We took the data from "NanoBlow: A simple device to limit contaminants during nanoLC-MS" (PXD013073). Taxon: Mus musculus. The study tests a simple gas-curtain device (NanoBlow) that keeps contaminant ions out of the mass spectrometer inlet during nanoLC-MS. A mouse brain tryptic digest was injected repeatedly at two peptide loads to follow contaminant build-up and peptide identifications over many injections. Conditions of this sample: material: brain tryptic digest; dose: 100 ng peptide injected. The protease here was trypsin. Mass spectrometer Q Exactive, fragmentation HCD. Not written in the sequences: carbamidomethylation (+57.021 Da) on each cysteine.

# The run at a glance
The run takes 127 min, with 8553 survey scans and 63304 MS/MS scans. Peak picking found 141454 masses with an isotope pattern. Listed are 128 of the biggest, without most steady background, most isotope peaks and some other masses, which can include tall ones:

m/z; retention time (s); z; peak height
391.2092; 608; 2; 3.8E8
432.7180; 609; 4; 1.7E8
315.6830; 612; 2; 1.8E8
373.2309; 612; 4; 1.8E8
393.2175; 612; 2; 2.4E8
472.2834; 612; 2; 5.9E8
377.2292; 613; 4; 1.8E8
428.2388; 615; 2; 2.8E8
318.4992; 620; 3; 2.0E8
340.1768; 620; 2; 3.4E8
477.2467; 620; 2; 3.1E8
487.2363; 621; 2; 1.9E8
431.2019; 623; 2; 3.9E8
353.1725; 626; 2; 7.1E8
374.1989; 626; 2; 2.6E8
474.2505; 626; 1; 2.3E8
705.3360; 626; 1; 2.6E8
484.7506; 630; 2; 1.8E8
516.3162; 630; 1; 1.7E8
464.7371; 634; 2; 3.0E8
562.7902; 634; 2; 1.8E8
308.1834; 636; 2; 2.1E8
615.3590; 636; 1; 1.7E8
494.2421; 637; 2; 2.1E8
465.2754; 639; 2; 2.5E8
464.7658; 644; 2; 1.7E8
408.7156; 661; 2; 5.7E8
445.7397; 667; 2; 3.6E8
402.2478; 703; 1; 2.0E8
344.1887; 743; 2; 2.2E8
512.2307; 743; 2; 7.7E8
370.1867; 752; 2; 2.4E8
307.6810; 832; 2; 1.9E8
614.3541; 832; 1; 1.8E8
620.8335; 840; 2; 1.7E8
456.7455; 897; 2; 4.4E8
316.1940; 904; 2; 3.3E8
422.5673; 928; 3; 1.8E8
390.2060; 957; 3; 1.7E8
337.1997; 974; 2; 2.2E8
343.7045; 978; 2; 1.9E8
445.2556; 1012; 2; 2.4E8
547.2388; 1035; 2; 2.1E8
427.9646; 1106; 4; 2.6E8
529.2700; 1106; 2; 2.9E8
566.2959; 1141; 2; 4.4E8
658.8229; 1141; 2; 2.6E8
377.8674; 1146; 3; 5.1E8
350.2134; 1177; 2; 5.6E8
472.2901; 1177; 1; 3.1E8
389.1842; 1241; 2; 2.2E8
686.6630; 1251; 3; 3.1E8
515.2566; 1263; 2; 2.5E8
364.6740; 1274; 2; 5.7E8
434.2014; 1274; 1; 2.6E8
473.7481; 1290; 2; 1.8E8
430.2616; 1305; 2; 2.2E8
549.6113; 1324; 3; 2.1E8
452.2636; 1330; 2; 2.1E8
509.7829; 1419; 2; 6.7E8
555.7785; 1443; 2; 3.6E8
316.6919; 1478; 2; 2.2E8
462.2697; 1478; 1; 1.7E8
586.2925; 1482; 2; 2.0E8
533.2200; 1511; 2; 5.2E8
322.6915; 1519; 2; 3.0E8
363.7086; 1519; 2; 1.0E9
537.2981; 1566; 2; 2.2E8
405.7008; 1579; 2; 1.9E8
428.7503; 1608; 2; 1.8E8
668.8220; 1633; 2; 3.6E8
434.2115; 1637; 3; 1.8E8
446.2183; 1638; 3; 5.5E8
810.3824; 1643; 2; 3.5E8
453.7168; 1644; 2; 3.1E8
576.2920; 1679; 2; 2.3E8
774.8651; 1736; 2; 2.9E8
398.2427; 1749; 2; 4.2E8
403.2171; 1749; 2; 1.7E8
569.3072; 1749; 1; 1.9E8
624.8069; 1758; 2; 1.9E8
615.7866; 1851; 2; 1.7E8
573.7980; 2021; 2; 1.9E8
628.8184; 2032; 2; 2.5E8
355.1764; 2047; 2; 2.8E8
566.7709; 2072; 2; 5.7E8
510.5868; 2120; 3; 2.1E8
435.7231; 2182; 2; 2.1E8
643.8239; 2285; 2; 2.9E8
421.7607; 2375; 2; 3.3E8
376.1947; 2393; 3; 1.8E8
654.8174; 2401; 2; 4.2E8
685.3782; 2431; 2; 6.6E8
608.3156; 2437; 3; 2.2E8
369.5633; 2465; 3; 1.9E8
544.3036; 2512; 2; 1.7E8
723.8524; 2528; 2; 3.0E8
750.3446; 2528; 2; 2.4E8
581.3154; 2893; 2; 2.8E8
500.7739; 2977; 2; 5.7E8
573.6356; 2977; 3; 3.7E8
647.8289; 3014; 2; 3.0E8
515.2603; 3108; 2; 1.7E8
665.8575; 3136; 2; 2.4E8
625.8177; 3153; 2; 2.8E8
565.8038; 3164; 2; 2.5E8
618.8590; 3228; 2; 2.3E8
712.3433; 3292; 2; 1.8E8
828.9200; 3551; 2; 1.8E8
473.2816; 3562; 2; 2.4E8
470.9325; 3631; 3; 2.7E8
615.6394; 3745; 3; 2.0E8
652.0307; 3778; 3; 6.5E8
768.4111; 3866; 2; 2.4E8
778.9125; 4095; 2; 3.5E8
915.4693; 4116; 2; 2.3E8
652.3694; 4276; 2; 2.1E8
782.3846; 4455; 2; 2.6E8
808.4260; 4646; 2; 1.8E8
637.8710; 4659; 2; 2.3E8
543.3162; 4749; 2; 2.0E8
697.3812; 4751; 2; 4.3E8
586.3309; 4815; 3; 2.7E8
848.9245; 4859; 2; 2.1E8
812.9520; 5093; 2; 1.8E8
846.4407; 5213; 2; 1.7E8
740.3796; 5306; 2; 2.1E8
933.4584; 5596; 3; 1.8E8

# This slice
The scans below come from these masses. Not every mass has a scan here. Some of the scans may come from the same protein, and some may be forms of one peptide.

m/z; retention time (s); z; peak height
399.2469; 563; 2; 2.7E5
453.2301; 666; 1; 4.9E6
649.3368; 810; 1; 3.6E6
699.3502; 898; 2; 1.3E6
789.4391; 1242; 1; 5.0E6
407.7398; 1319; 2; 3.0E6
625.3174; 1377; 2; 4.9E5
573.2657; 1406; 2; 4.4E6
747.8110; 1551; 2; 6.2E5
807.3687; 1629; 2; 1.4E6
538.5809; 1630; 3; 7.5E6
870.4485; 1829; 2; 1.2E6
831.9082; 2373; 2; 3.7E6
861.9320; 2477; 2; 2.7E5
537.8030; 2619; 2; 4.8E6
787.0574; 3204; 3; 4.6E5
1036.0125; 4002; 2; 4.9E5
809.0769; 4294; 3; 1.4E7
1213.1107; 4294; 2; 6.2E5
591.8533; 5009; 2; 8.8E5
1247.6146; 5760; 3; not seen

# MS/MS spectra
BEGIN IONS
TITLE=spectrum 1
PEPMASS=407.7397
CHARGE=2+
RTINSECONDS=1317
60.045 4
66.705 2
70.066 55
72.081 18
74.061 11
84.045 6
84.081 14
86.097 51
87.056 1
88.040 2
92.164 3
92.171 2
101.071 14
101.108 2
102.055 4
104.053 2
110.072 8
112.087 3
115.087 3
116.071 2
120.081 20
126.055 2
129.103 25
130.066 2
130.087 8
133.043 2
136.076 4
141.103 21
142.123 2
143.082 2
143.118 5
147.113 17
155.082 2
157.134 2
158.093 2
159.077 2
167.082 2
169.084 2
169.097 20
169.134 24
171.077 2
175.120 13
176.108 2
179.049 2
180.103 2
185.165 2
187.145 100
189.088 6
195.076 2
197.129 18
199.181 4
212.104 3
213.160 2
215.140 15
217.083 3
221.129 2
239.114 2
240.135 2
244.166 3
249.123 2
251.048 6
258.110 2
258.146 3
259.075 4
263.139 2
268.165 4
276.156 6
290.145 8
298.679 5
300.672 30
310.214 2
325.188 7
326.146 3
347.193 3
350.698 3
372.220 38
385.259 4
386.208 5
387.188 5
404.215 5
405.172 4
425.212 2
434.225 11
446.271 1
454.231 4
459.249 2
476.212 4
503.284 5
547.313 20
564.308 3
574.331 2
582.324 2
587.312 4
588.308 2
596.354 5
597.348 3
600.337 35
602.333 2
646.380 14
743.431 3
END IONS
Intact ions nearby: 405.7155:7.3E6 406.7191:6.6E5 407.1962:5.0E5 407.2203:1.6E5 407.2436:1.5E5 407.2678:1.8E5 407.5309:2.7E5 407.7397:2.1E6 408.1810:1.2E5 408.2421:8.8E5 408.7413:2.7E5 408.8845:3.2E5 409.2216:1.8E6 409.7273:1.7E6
Assignments: 147.113 y1, 276.156 y2, 404.215 y3, 503.284 y4, 600.337 y5, 300.672 y5++, 215.140 b2, 129.103 y1-H2O, 130.087 y1-NH3, 258.146 y2-H2O, 386.208 y3-H2O, 387.188 y3-NH3, 582.324 y5-H2O, 197.129 b2-H2O, 74.061 a1, 187.145 a2, 258.110 QE internal, 310.214 LPV internal, 325.188 PVQ internal, 454.231 PVQE internal, 70.066 P immonium, 72.081 V immonium, 84.045 E-H2O immonium, 84.081 K-NH3 immonium, 86.097 L/I immonium, 101.071 Q immonium, 101.108 K immonium, 102.055 E immonium
ID: TLPVQEK
Match confidence: 0.98
Not ruled out: -

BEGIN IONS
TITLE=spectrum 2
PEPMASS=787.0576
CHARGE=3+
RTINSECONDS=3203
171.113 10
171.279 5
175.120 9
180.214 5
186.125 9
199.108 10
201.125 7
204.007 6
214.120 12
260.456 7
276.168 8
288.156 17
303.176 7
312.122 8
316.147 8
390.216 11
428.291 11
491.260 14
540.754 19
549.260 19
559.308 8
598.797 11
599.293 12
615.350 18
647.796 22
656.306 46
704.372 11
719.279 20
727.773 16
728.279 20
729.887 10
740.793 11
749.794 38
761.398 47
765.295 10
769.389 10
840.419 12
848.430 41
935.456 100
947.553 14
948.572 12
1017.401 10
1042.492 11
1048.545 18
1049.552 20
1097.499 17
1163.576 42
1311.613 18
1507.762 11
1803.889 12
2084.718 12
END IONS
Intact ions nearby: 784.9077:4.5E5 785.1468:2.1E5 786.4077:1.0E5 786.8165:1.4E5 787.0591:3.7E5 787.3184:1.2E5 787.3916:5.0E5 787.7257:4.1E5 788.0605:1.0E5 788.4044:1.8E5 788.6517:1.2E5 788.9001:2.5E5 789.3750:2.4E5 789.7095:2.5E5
Assignments: 390.216 y3, 491.260 y4, 704.372 y7, 761.398 y8, 848.430 y9, 935.456 y10, 1048.545 y11, 1163.576 y12, 199.108 b2, 1097.499 b10, 549.260 b10++, 598.797 b11++, 1311.613 b12, 656.306 b12++, 540.754 b10-NH3++, 647.796 b12-NH3++, 171.113 a2, 186.125 NV-CO internal, 201.125 IS internal, 214.120 NV internal, 288.156 ISS internal, 599.293 b11++ isotope, 1049.552 y11 isotope
ID: TPVKEPN[Deamidated]SENVDISSGGGVTGWK
Match confidence: 0.50
Not ruled out: TPVKEPNSEN[Deamidated]VDISSGGGVTGWK, probability 0.30

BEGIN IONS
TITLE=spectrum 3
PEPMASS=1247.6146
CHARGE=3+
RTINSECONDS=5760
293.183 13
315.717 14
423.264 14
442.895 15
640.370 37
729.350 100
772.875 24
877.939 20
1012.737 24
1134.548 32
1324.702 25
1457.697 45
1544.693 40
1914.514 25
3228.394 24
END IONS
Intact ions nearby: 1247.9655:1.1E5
Assignments: 1134.548 y10, 1457.697 y13, 729.350 y13++, 772.875 y14++, 877.939 y16++
ID: APM[Oxidation]PLLPSPPPPEPESSEDPISPPEPQDLSSSICK selected as M+2
Match confidence: 0.40
Not ruled out: APMPLLPSPPPPEP[Oxidation]ESSEDPISPPEPQDLSSSICK selected as M+2, probability 0.10

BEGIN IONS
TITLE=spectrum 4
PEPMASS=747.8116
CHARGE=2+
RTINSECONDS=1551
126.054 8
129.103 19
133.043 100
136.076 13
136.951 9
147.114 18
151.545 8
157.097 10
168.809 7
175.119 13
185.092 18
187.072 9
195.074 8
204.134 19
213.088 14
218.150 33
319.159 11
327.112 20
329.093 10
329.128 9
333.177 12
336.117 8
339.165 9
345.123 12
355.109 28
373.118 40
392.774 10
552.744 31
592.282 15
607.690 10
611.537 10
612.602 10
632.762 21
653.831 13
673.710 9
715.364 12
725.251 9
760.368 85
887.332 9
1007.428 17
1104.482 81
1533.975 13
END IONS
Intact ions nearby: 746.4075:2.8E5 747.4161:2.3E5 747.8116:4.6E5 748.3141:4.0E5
Assignments: 147.114 y1, 218.150 y2, 333.177 y3, 592.282 y5, 760.368 y7, 1007.428 y9, 1104.482 y10, 552.744 y10++, 632.762 y11++, 129.103 y1-H2O, 213.088 b2-H2O, 373.118 b3-H2O, 157.097 PS-CO internal, 185.092 PS internal, 187.072 DA internal, 327.112 CPS-H2O internal, 329.128 CPA internal, 345.123 CPS internal, 133.043 C(cam) immonium
ID: ETCPSCPACVDAK
Match confidence: 0.99
Not ruled out: -

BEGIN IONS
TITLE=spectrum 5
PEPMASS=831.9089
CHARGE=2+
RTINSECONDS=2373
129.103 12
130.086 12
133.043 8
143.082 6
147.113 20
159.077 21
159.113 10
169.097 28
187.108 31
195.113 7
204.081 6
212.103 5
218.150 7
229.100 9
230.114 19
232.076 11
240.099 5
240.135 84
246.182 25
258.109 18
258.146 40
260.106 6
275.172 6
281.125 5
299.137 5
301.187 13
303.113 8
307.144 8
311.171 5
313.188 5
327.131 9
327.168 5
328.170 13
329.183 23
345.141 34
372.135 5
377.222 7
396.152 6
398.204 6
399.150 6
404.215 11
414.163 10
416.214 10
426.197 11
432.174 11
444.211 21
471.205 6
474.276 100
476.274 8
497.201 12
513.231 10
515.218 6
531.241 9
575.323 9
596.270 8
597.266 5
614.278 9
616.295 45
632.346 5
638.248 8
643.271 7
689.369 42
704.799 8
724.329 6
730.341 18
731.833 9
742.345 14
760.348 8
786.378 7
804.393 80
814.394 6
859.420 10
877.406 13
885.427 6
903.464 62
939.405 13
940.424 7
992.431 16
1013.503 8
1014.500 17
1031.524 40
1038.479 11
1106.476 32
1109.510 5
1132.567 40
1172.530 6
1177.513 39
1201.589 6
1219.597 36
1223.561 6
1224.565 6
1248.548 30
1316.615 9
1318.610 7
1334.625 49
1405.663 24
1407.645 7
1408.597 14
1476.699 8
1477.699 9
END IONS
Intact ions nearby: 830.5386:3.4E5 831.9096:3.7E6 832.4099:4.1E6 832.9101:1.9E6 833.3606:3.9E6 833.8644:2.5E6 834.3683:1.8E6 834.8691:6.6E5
Assignments: 147.113 y1, 246.182 y2, 377.222 y3, 474.276 y4, 575.323 y5, 632.346 y6, 689.369 y7, 804.393 y8, 903.464 y9, 1031.524 y10, 1132.567 y11, 1219.597 y12, 1334.625 y13, 1405.663 y14, 1476.699 y15, 187.108 b2, 258.146 b3, 329.183 b4, 444.211 b5, 531.241 b6, 760.348 b8, 859.420 b9, 129.103 y1-H2O, 130.086 y1-NH3, 786.378 y8-H2O, 1013.503 y10-H2O, 1014.500 y10-NH3, 1201.589 y12-H2O, 1316.615 y13-H2O, 730.341 y15-NH3++, 169.097 b2-H2O, 240.135 b3-H2O, 311.171 b4-H2O, 426.197 b5-H2O, 513.231 b6-H2O, 614.278 b7-H2O, 742.345 b8-H2O, 159.113 a2, 301.187 a4, 416.214 a5, 143.082 AA internal, 159.077 SA internal, 212.103 TQ-H2O internal, 229.100 PM internal, 230.114 TQ internal, 258.109 AAD internal, 328.170 PMV internal, 345.141 SAAD internal, 432.174 DSTQ internal, 1477.699 y15 isotope
ID: VSAADSTQVDGGTPMVK
Match confidence: 0.99
Not ruled out: -

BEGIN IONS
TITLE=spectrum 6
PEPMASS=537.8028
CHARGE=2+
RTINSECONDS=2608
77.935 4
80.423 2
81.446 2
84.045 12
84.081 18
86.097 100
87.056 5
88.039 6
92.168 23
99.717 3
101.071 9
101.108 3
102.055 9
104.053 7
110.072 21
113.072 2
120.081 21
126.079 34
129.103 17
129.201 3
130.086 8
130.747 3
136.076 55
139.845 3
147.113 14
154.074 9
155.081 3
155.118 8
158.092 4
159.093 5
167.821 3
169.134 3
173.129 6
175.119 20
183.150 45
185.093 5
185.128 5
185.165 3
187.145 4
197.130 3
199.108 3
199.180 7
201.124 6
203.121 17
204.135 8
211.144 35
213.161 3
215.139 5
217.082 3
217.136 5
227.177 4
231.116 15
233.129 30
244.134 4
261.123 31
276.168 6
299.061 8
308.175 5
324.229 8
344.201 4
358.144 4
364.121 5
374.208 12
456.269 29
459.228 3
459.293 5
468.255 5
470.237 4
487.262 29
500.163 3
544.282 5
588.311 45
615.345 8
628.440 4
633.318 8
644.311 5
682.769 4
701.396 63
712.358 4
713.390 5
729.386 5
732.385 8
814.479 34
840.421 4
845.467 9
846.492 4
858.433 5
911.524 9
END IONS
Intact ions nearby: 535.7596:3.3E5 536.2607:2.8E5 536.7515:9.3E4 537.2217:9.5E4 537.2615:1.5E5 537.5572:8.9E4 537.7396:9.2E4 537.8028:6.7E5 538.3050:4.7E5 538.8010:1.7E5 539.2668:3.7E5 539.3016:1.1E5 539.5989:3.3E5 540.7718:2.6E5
Assignments: 175.119 y1, 487.262 y4, 244.134 y4++, 588.311 y5, 701.396 y6, 814.479 y7, 911.524 y8, 456.269 y8++, 261.123 b2, 374.208 b3, 158.092 y1-NH3, 470.237 y4-NH3, 233.129 a2, 183.150 PI-CO internal, 185.093 PS internal, 187.145 IT-CO internal, 197.130 IT-H2O internal, 199.108 TP internal, 199.180 II-CO internal, 211.144 PI internal, 215.139 IT internal, 227.177 II internal, 324.229 PII internal, 84.045 Q-NH3 immonium, 86.097 L/I immonium, 101.071 Q immonium, 136.076 Y immonium
ID: YPIITPSQR
Match confidence: 0.99
Not ruled out: -

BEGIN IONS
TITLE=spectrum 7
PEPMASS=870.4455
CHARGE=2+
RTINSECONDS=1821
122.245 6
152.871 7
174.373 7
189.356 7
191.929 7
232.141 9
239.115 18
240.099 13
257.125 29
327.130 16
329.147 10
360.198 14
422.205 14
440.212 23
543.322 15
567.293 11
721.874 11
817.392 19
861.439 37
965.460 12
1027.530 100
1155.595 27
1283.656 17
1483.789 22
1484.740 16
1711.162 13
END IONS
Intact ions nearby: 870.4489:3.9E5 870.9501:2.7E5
Assignments: 232.141 y2, 360.198 y3, 817.392 y7, 1027.530 y9, 1155.595 y10, 1283.656 y11, 1483.789 y13, 257.125 b2, 239.115 b2-H2O, 240.099 b2-NH3, 327.130 b3-NH3, 440.212 b4-NH3, 567.293 b5-H2O, 861.439 p-H2O++
ID: QQSLQQPLSQNQQGR
Match confidence: 0.99
Not ruled out: -

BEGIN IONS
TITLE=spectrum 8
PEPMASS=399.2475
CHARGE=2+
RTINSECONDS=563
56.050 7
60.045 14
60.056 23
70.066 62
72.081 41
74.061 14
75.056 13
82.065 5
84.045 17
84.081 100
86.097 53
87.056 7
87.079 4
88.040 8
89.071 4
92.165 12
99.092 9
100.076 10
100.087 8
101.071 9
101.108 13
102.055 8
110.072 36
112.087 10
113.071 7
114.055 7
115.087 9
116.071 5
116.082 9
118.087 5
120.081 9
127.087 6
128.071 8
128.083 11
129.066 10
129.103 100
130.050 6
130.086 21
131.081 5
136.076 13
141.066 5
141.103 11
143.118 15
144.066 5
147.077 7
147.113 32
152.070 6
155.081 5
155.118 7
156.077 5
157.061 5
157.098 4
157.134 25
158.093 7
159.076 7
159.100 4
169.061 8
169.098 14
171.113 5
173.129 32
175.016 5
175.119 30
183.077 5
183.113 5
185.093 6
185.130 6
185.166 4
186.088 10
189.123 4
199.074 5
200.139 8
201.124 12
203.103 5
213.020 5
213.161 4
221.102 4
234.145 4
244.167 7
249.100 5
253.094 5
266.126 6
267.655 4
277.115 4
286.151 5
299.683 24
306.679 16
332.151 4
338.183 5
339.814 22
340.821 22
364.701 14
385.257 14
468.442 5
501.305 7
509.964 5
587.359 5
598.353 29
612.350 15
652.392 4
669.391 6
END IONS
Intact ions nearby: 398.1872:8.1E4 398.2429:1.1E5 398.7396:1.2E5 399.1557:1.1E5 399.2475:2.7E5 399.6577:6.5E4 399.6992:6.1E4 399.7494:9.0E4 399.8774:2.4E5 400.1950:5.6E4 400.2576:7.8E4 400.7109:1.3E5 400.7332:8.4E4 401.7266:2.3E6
Assignments: 147.113 y1, 234.145 y2, 501.305 y5, 598.353 y6, 299.683 y6++, 669.391 y7, 200.139 b2, 129.103 y1-H2O, 130.086 y1-NH3, 183.113 b2-NH3, 101.108 a1, 60.045 S immonium, 70.066 P immonium, 72.081 V immonium, 84.081 K-NH3 immonium
ID: KAPPVASK
Match confidence: 0.98
Not ruled out: -

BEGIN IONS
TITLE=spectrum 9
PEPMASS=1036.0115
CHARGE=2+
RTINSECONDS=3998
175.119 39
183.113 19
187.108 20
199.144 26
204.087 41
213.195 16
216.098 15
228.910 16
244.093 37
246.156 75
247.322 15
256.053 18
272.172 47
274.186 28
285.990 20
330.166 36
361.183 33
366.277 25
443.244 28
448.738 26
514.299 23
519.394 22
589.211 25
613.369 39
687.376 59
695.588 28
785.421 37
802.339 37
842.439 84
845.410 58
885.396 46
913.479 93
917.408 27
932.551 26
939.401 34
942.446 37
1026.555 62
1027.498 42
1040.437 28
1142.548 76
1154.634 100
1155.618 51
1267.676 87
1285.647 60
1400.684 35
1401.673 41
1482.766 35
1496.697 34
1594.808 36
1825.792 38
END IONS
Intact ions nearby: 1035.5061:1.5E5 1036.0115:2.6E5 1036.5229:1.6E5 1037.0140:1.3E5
Assignments: 175.119 y1, 272.172 y2, 514.299 y4, 613.369 y5, 785.421 y7, 842.439 y8, 913.479 y9, 1026.555 y10, 1154.634 y11, 244.093 b2, 589.211 b5, 1594.808 y15-NH3, 216.098 a2, 1027.498 p-NH3++
ID: NETDESQIQLAGGDVELPR
Match confidence: 0.99
Not ruled out: -

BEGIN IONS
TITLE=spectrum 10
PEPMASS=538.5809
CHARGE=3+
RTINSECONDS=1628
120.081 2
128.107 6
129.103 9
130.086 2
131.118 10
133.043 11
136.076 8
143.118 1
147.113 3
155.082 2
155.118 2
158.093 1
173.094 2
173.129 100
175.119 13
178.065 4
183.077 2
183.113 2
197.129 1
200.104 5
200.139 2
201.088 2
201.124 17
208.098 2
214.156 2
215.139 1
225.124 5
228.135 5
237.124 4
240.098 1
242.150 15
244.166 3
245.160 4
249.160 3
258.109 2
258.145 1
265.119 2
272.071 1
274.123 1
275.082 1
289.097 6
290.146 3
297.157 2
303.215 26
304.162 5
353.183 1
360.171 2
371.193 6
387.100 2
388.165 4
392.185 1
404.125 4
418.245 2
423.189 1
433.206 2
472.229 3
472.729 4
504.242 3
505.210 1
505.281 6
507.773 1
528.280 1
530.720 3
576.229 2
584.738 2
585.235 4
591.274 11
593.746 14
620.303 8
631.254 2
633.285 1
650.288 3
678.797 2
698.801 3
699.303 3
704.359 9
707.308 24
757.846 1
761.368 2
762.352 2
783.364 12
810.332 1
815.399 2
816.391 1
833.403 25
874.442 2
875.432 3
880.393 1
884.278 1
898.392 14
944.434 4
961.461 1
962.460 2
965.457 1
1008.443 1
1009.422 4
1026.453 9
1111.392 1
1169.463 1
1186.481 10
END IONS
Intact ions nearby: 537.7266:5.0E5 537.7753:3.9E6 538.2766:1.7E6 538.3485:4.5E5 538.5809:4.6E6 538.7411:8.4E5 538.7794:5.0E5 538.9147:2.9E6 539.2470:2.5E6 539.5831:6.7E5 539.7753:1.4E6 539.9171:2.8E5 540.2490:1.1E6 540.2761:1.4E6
Assignments: 175.119 y1, 303.215 y2, 418.245 y3, 620.303 y5, 783.364 y6, 392.185 y6++, 898.392 y7, 1026.453 y8, 1186.481 y9, 593.746 y9++, 650.288 y10++, 678.797 y11++, 707.308 y12++, 201.124 b2, 258.145 b3, 158.093 y1-NH3, 1008.443 y8-H2O, 1009.422 y8-NH3, 1169.463 y9-NH3, 584.738 y9-H2O++, 585.235 y9-NH3++, 698.801 y12-NH3++, 183.113 b2-H2O, 297.157 b4-H2O, 173.129 a2, 228.135 GGI internal, 274.123 IC internal, 289.097 CQ internal, 388.165 GGIC internal, 404.125 CQD internal, 133.043 C(cam) immonium, 136.076 Y immonium, 699.303 y12-NH3++ isotope
ID: TVGGICQDYDSDKR
Match confidence: 0.99
Not ruled out: -

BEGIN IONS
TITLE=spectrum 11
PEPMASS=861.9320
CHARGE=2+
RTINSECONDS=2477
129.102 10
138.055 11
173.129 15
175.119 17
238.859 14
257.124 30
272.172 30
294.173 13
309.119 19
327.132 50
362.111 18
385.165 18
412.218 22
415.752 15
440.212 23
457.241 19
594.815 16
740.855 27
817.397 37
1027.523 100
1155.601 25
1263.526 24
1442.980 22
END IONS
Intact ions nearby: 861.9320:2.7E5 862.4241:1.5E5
Against scan 7, the neutral mass is about 17.03 Da lighter. Shared peaks include scan 7's y7, y9 and y10.
Assignments: 175.119 y1, 817.397 y7, 1027.523 y9, 1155.601 y10, 327.132 b3, 440.212 b4, 309.119 b3-H2O, 412.218 a4, 257.124 QQ internal, 457.241 QSLQ internal
ID: [Gln->pyro-Glu]-QQSLQQPLSQNQQGR
Match confidence: 0.90
Not ruled out: -

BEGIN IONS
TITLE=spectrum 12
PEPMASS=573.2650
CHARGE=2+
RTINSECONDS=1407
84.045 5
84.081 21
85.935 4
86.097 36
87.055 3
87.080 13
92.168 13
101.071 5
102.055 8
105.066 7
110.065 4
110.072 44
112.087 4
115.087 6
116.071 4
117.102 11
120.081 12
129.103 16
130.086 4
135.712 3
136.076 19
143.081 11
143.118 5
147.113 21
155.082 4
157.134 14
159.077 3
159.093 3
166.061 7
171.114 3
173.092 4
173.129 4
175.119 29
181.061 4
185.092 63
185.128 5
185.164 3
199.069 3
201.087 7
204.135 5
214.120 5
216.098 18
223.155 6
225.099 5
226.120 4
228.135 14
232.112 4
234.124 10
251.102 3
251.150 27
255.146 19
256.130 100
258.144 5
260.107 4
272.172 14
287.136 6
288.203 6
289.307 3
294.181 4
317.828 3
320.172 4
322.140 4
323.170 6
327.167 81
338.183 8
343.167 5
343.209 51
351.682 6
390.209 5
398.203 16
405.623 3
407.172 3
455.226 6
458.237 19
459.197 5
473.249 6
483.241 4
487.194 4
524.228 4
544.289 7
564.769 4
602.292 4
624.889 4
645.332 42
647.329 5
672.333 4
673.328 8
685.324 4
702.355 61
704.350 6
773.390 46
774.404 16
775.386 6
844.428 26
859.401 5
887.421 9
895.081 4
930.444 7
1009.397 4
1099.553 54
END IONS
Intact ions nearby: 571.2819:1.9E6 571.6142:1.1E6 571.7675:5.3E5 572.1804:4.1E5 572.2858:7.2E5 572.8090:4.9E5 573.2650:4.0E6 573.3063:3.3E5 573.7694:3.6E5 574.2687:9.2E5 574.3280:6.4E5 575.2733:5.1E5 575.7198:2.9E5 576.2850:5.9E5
Assignments: 175.119 y1, 272.172 y2, 473.249 y5, 602.292 y6, 673.328 y7, 859.401 y8, 930.444 y9, 216.098 b2, 287.136 b3, 255.146 y2-NH3, 199.069 b2-NH3, 84.045 E-H2O immonium, 101.071 Q immonium, 102.055 E immonium, 112.087 R-NH3 immonium, 159.093 W immonium
ID: SQAWAEGGSPR
Match confidence: 0.90
Not ruled out: -

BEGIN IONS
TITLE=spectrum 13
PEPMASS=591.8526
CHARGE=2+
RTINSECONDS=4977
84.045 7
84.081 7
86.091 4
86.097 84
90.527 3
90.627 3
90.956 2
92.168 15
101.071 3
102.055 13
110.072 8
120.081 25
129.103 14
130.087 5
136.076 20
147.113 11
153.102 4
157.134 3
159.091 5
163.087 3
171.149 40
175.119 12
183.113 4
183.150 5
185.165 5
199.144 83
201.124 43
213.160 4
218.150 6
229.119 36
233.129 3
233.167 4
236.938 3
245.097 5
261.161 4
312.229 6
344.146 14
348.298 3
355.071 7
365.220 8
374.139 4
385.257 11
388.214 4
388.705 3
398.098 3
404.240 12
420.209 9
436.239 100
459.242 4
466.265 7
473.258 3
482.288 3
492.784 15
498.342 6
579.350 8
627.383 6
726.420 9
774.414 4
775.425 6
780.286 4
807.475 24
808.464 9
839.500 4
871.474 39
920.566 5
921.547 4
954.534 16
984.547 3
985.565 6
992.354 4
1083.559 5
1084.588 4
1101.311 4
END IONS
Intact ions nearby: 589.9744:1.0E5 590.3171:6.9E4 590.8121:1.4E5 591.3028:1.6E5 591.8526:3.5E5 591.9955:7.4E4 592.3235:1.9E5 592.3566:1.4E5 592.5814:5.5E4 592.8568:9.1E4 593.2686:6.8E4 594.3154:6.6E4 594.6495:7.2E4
Assignments: 175.119 y1, 385.257 y3, 498.342 y4, 627.383 y5, 774.414 y6, 871.474 y7, 436.239 y7++, 984.547 y8, 492.784 y8++, 199.144 b2, 312.229 b3, 807.475 y7-CH4SO, 404.240 y7-CH4SO++, 171.149 a2, 185.165 VL-CO internal, 213.160 VL internal, 245.097 PM[Oxidation] internal, 374.139 PM[Oxidation]E internal, 84.045 E-H2O immonium, 86.097 L/I immonium, 102.055 E immonium
ID: VVLPM[Oxidation]ELPIR
Match confidence: 0.99
Not ruled out: -

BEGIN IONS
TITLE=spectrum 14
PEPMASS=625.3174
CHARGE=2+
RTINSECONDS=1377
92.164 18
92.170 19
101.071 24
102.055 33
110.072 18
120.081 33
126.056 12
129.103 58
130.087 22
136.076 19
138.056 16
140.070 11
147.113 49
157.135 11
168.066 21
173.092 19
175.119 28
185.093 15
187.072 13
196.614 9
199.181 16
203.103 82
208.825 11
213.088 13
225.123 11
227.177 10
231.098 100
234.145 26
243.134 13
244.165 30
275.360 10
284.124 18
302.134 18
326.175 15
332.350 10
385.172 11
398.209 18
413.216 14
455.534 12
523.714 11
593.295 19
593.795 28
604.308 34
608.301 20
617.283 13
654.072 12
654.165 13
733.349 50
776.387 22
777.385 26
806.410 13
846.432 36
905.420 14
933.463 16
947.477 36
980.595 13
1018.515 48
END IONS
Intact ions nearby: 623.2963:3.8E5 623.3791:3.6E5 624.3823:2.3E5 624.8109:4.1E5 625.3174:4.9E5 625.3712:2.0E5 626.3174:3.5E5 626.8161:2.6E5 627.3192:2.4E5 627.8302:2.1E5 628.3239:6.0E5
Assignments: no ion series assigned
ID: unknown

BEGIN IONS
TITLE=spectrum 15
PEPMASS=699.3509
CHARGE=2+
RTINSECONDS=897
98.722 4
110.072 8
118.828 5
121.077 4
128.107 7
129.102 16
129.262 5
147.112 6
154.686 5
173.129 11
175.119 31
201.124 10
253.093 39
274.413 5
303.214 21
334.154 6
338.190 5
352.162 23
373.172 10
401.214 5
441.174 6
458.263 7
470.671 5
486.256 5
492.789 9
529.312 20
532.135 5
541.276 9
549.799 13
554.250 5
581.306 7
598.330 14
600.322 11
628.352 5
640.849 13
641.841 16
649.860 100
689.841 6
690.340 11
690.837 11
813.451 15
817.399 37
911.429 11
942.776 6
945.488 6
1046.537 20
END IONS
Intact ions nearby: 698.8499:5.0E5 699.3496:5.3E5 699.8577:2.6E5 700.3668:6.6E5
Assignments: 175.119 y1, 817.399 y8, 945.488 y9, 1046.537 y10, 641.841 y12++, 253.093 b2, 352.162 b3, 581.306 b5, 334.154 b3-H2O, 690.340 p-H2O++, 690.837 p-NH3++, 110.072 H immonium
ID: DHVTKPTAMGQGR
Match confidence: 0.99
Not ruled out: -

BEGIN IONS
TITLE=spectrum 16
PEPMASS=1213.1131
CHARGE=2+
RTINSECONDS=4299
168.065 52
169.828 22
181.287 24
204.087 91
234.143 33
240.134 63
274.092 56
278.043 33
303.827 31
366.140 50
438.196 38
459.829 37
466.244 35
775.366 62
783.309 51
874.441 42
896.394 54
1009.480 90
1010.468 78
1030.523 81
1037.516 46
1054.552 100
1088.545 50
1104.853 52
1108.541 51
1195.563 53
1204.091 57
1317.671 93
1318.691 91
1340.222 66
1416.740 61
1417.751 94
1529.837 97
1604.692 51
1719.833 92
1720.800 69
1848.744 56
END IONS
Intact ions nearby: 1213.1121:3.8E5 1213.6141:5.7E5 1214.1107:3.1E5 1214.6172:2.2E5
Assignments: 775.366 y7, 874.441 y8, 1030.523 y10, 1317.671 y13, 1416.740 y14, 1529.837 y15, 1054.552 y20++, 783.309 b7, 896.394 b8, 1009.480 b9, 1108.541 b10, 1195.563 b11, 1204.091 p-H2O++, 1417.751 y14 isotope
ID: STEPCAHLLVSSIGVVGTAEQNR
Match confidence: 0.90
Not ruled out: -

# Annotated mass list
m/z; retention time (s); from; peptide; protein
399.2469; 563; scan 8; KAPPVASK; Epb41l1
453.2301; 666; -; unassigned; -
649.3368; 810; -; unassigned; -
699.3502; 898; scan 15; DHVTKPTAMGQGR; Fam131b
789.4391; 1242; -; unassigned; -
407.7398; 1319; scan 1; TLPVQEK; Ndufv3
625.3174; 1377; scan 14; unassigned; -
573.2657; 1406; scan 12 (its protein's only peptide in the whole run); SQAWAEGGSPR; Jmy (rests on one peptide)
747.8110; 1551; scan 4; ETCPSCPACVDAK; Arhgap35
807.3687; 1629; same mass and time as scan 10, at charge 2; TVGGICQDYDSDKR; Cpne6
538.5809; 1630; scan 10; TVGGICQDYDSDKR; Cpne6
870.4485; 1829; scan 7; QQSLQQPLSQNQQGR; Syt7
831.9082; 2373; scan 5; VSAADSTQVDGGTPMVK; Epb41l1
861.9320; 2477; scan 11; [Gln->pyro-Glu]-QQSLQQPLSQNQQGR; Syt7
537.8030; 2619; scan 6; YPIITPSQR; Bcan
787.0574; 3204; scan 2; TPVKEPN[Deamidated]SENVDISSGGGVTGWK (site uncertain); Rab10
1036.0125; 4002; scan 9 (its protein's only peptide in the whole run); NETDESQIQLAGGDVELPR; Cplx3 (rests on one peptide)
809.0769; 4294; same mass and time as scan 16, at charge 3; STEPCAHLLVSSIGVVGTAEQNR; Ddt
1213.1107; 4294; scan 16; STEPCAHLLVSSIGVVGTAEQNR; Ddt
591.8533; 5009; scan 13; VVLPM[Oxidation]ELPIR; Mtco2
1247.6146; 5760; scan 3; APM[Oxidation]PLLPSPPPPEPESSEDPISPPEPQDLSSSICK selected as M+2 (only a guess); Mecp2, if the peptide is right

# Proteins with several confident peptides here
- Scans 5 and 8: 2 peptides of Erythrocyte membrane protein band 4.1 like 1 (Epb41l1, E9PV14). These scans cover residues 1034-1041 and 1397-1413 of its 1556 residues.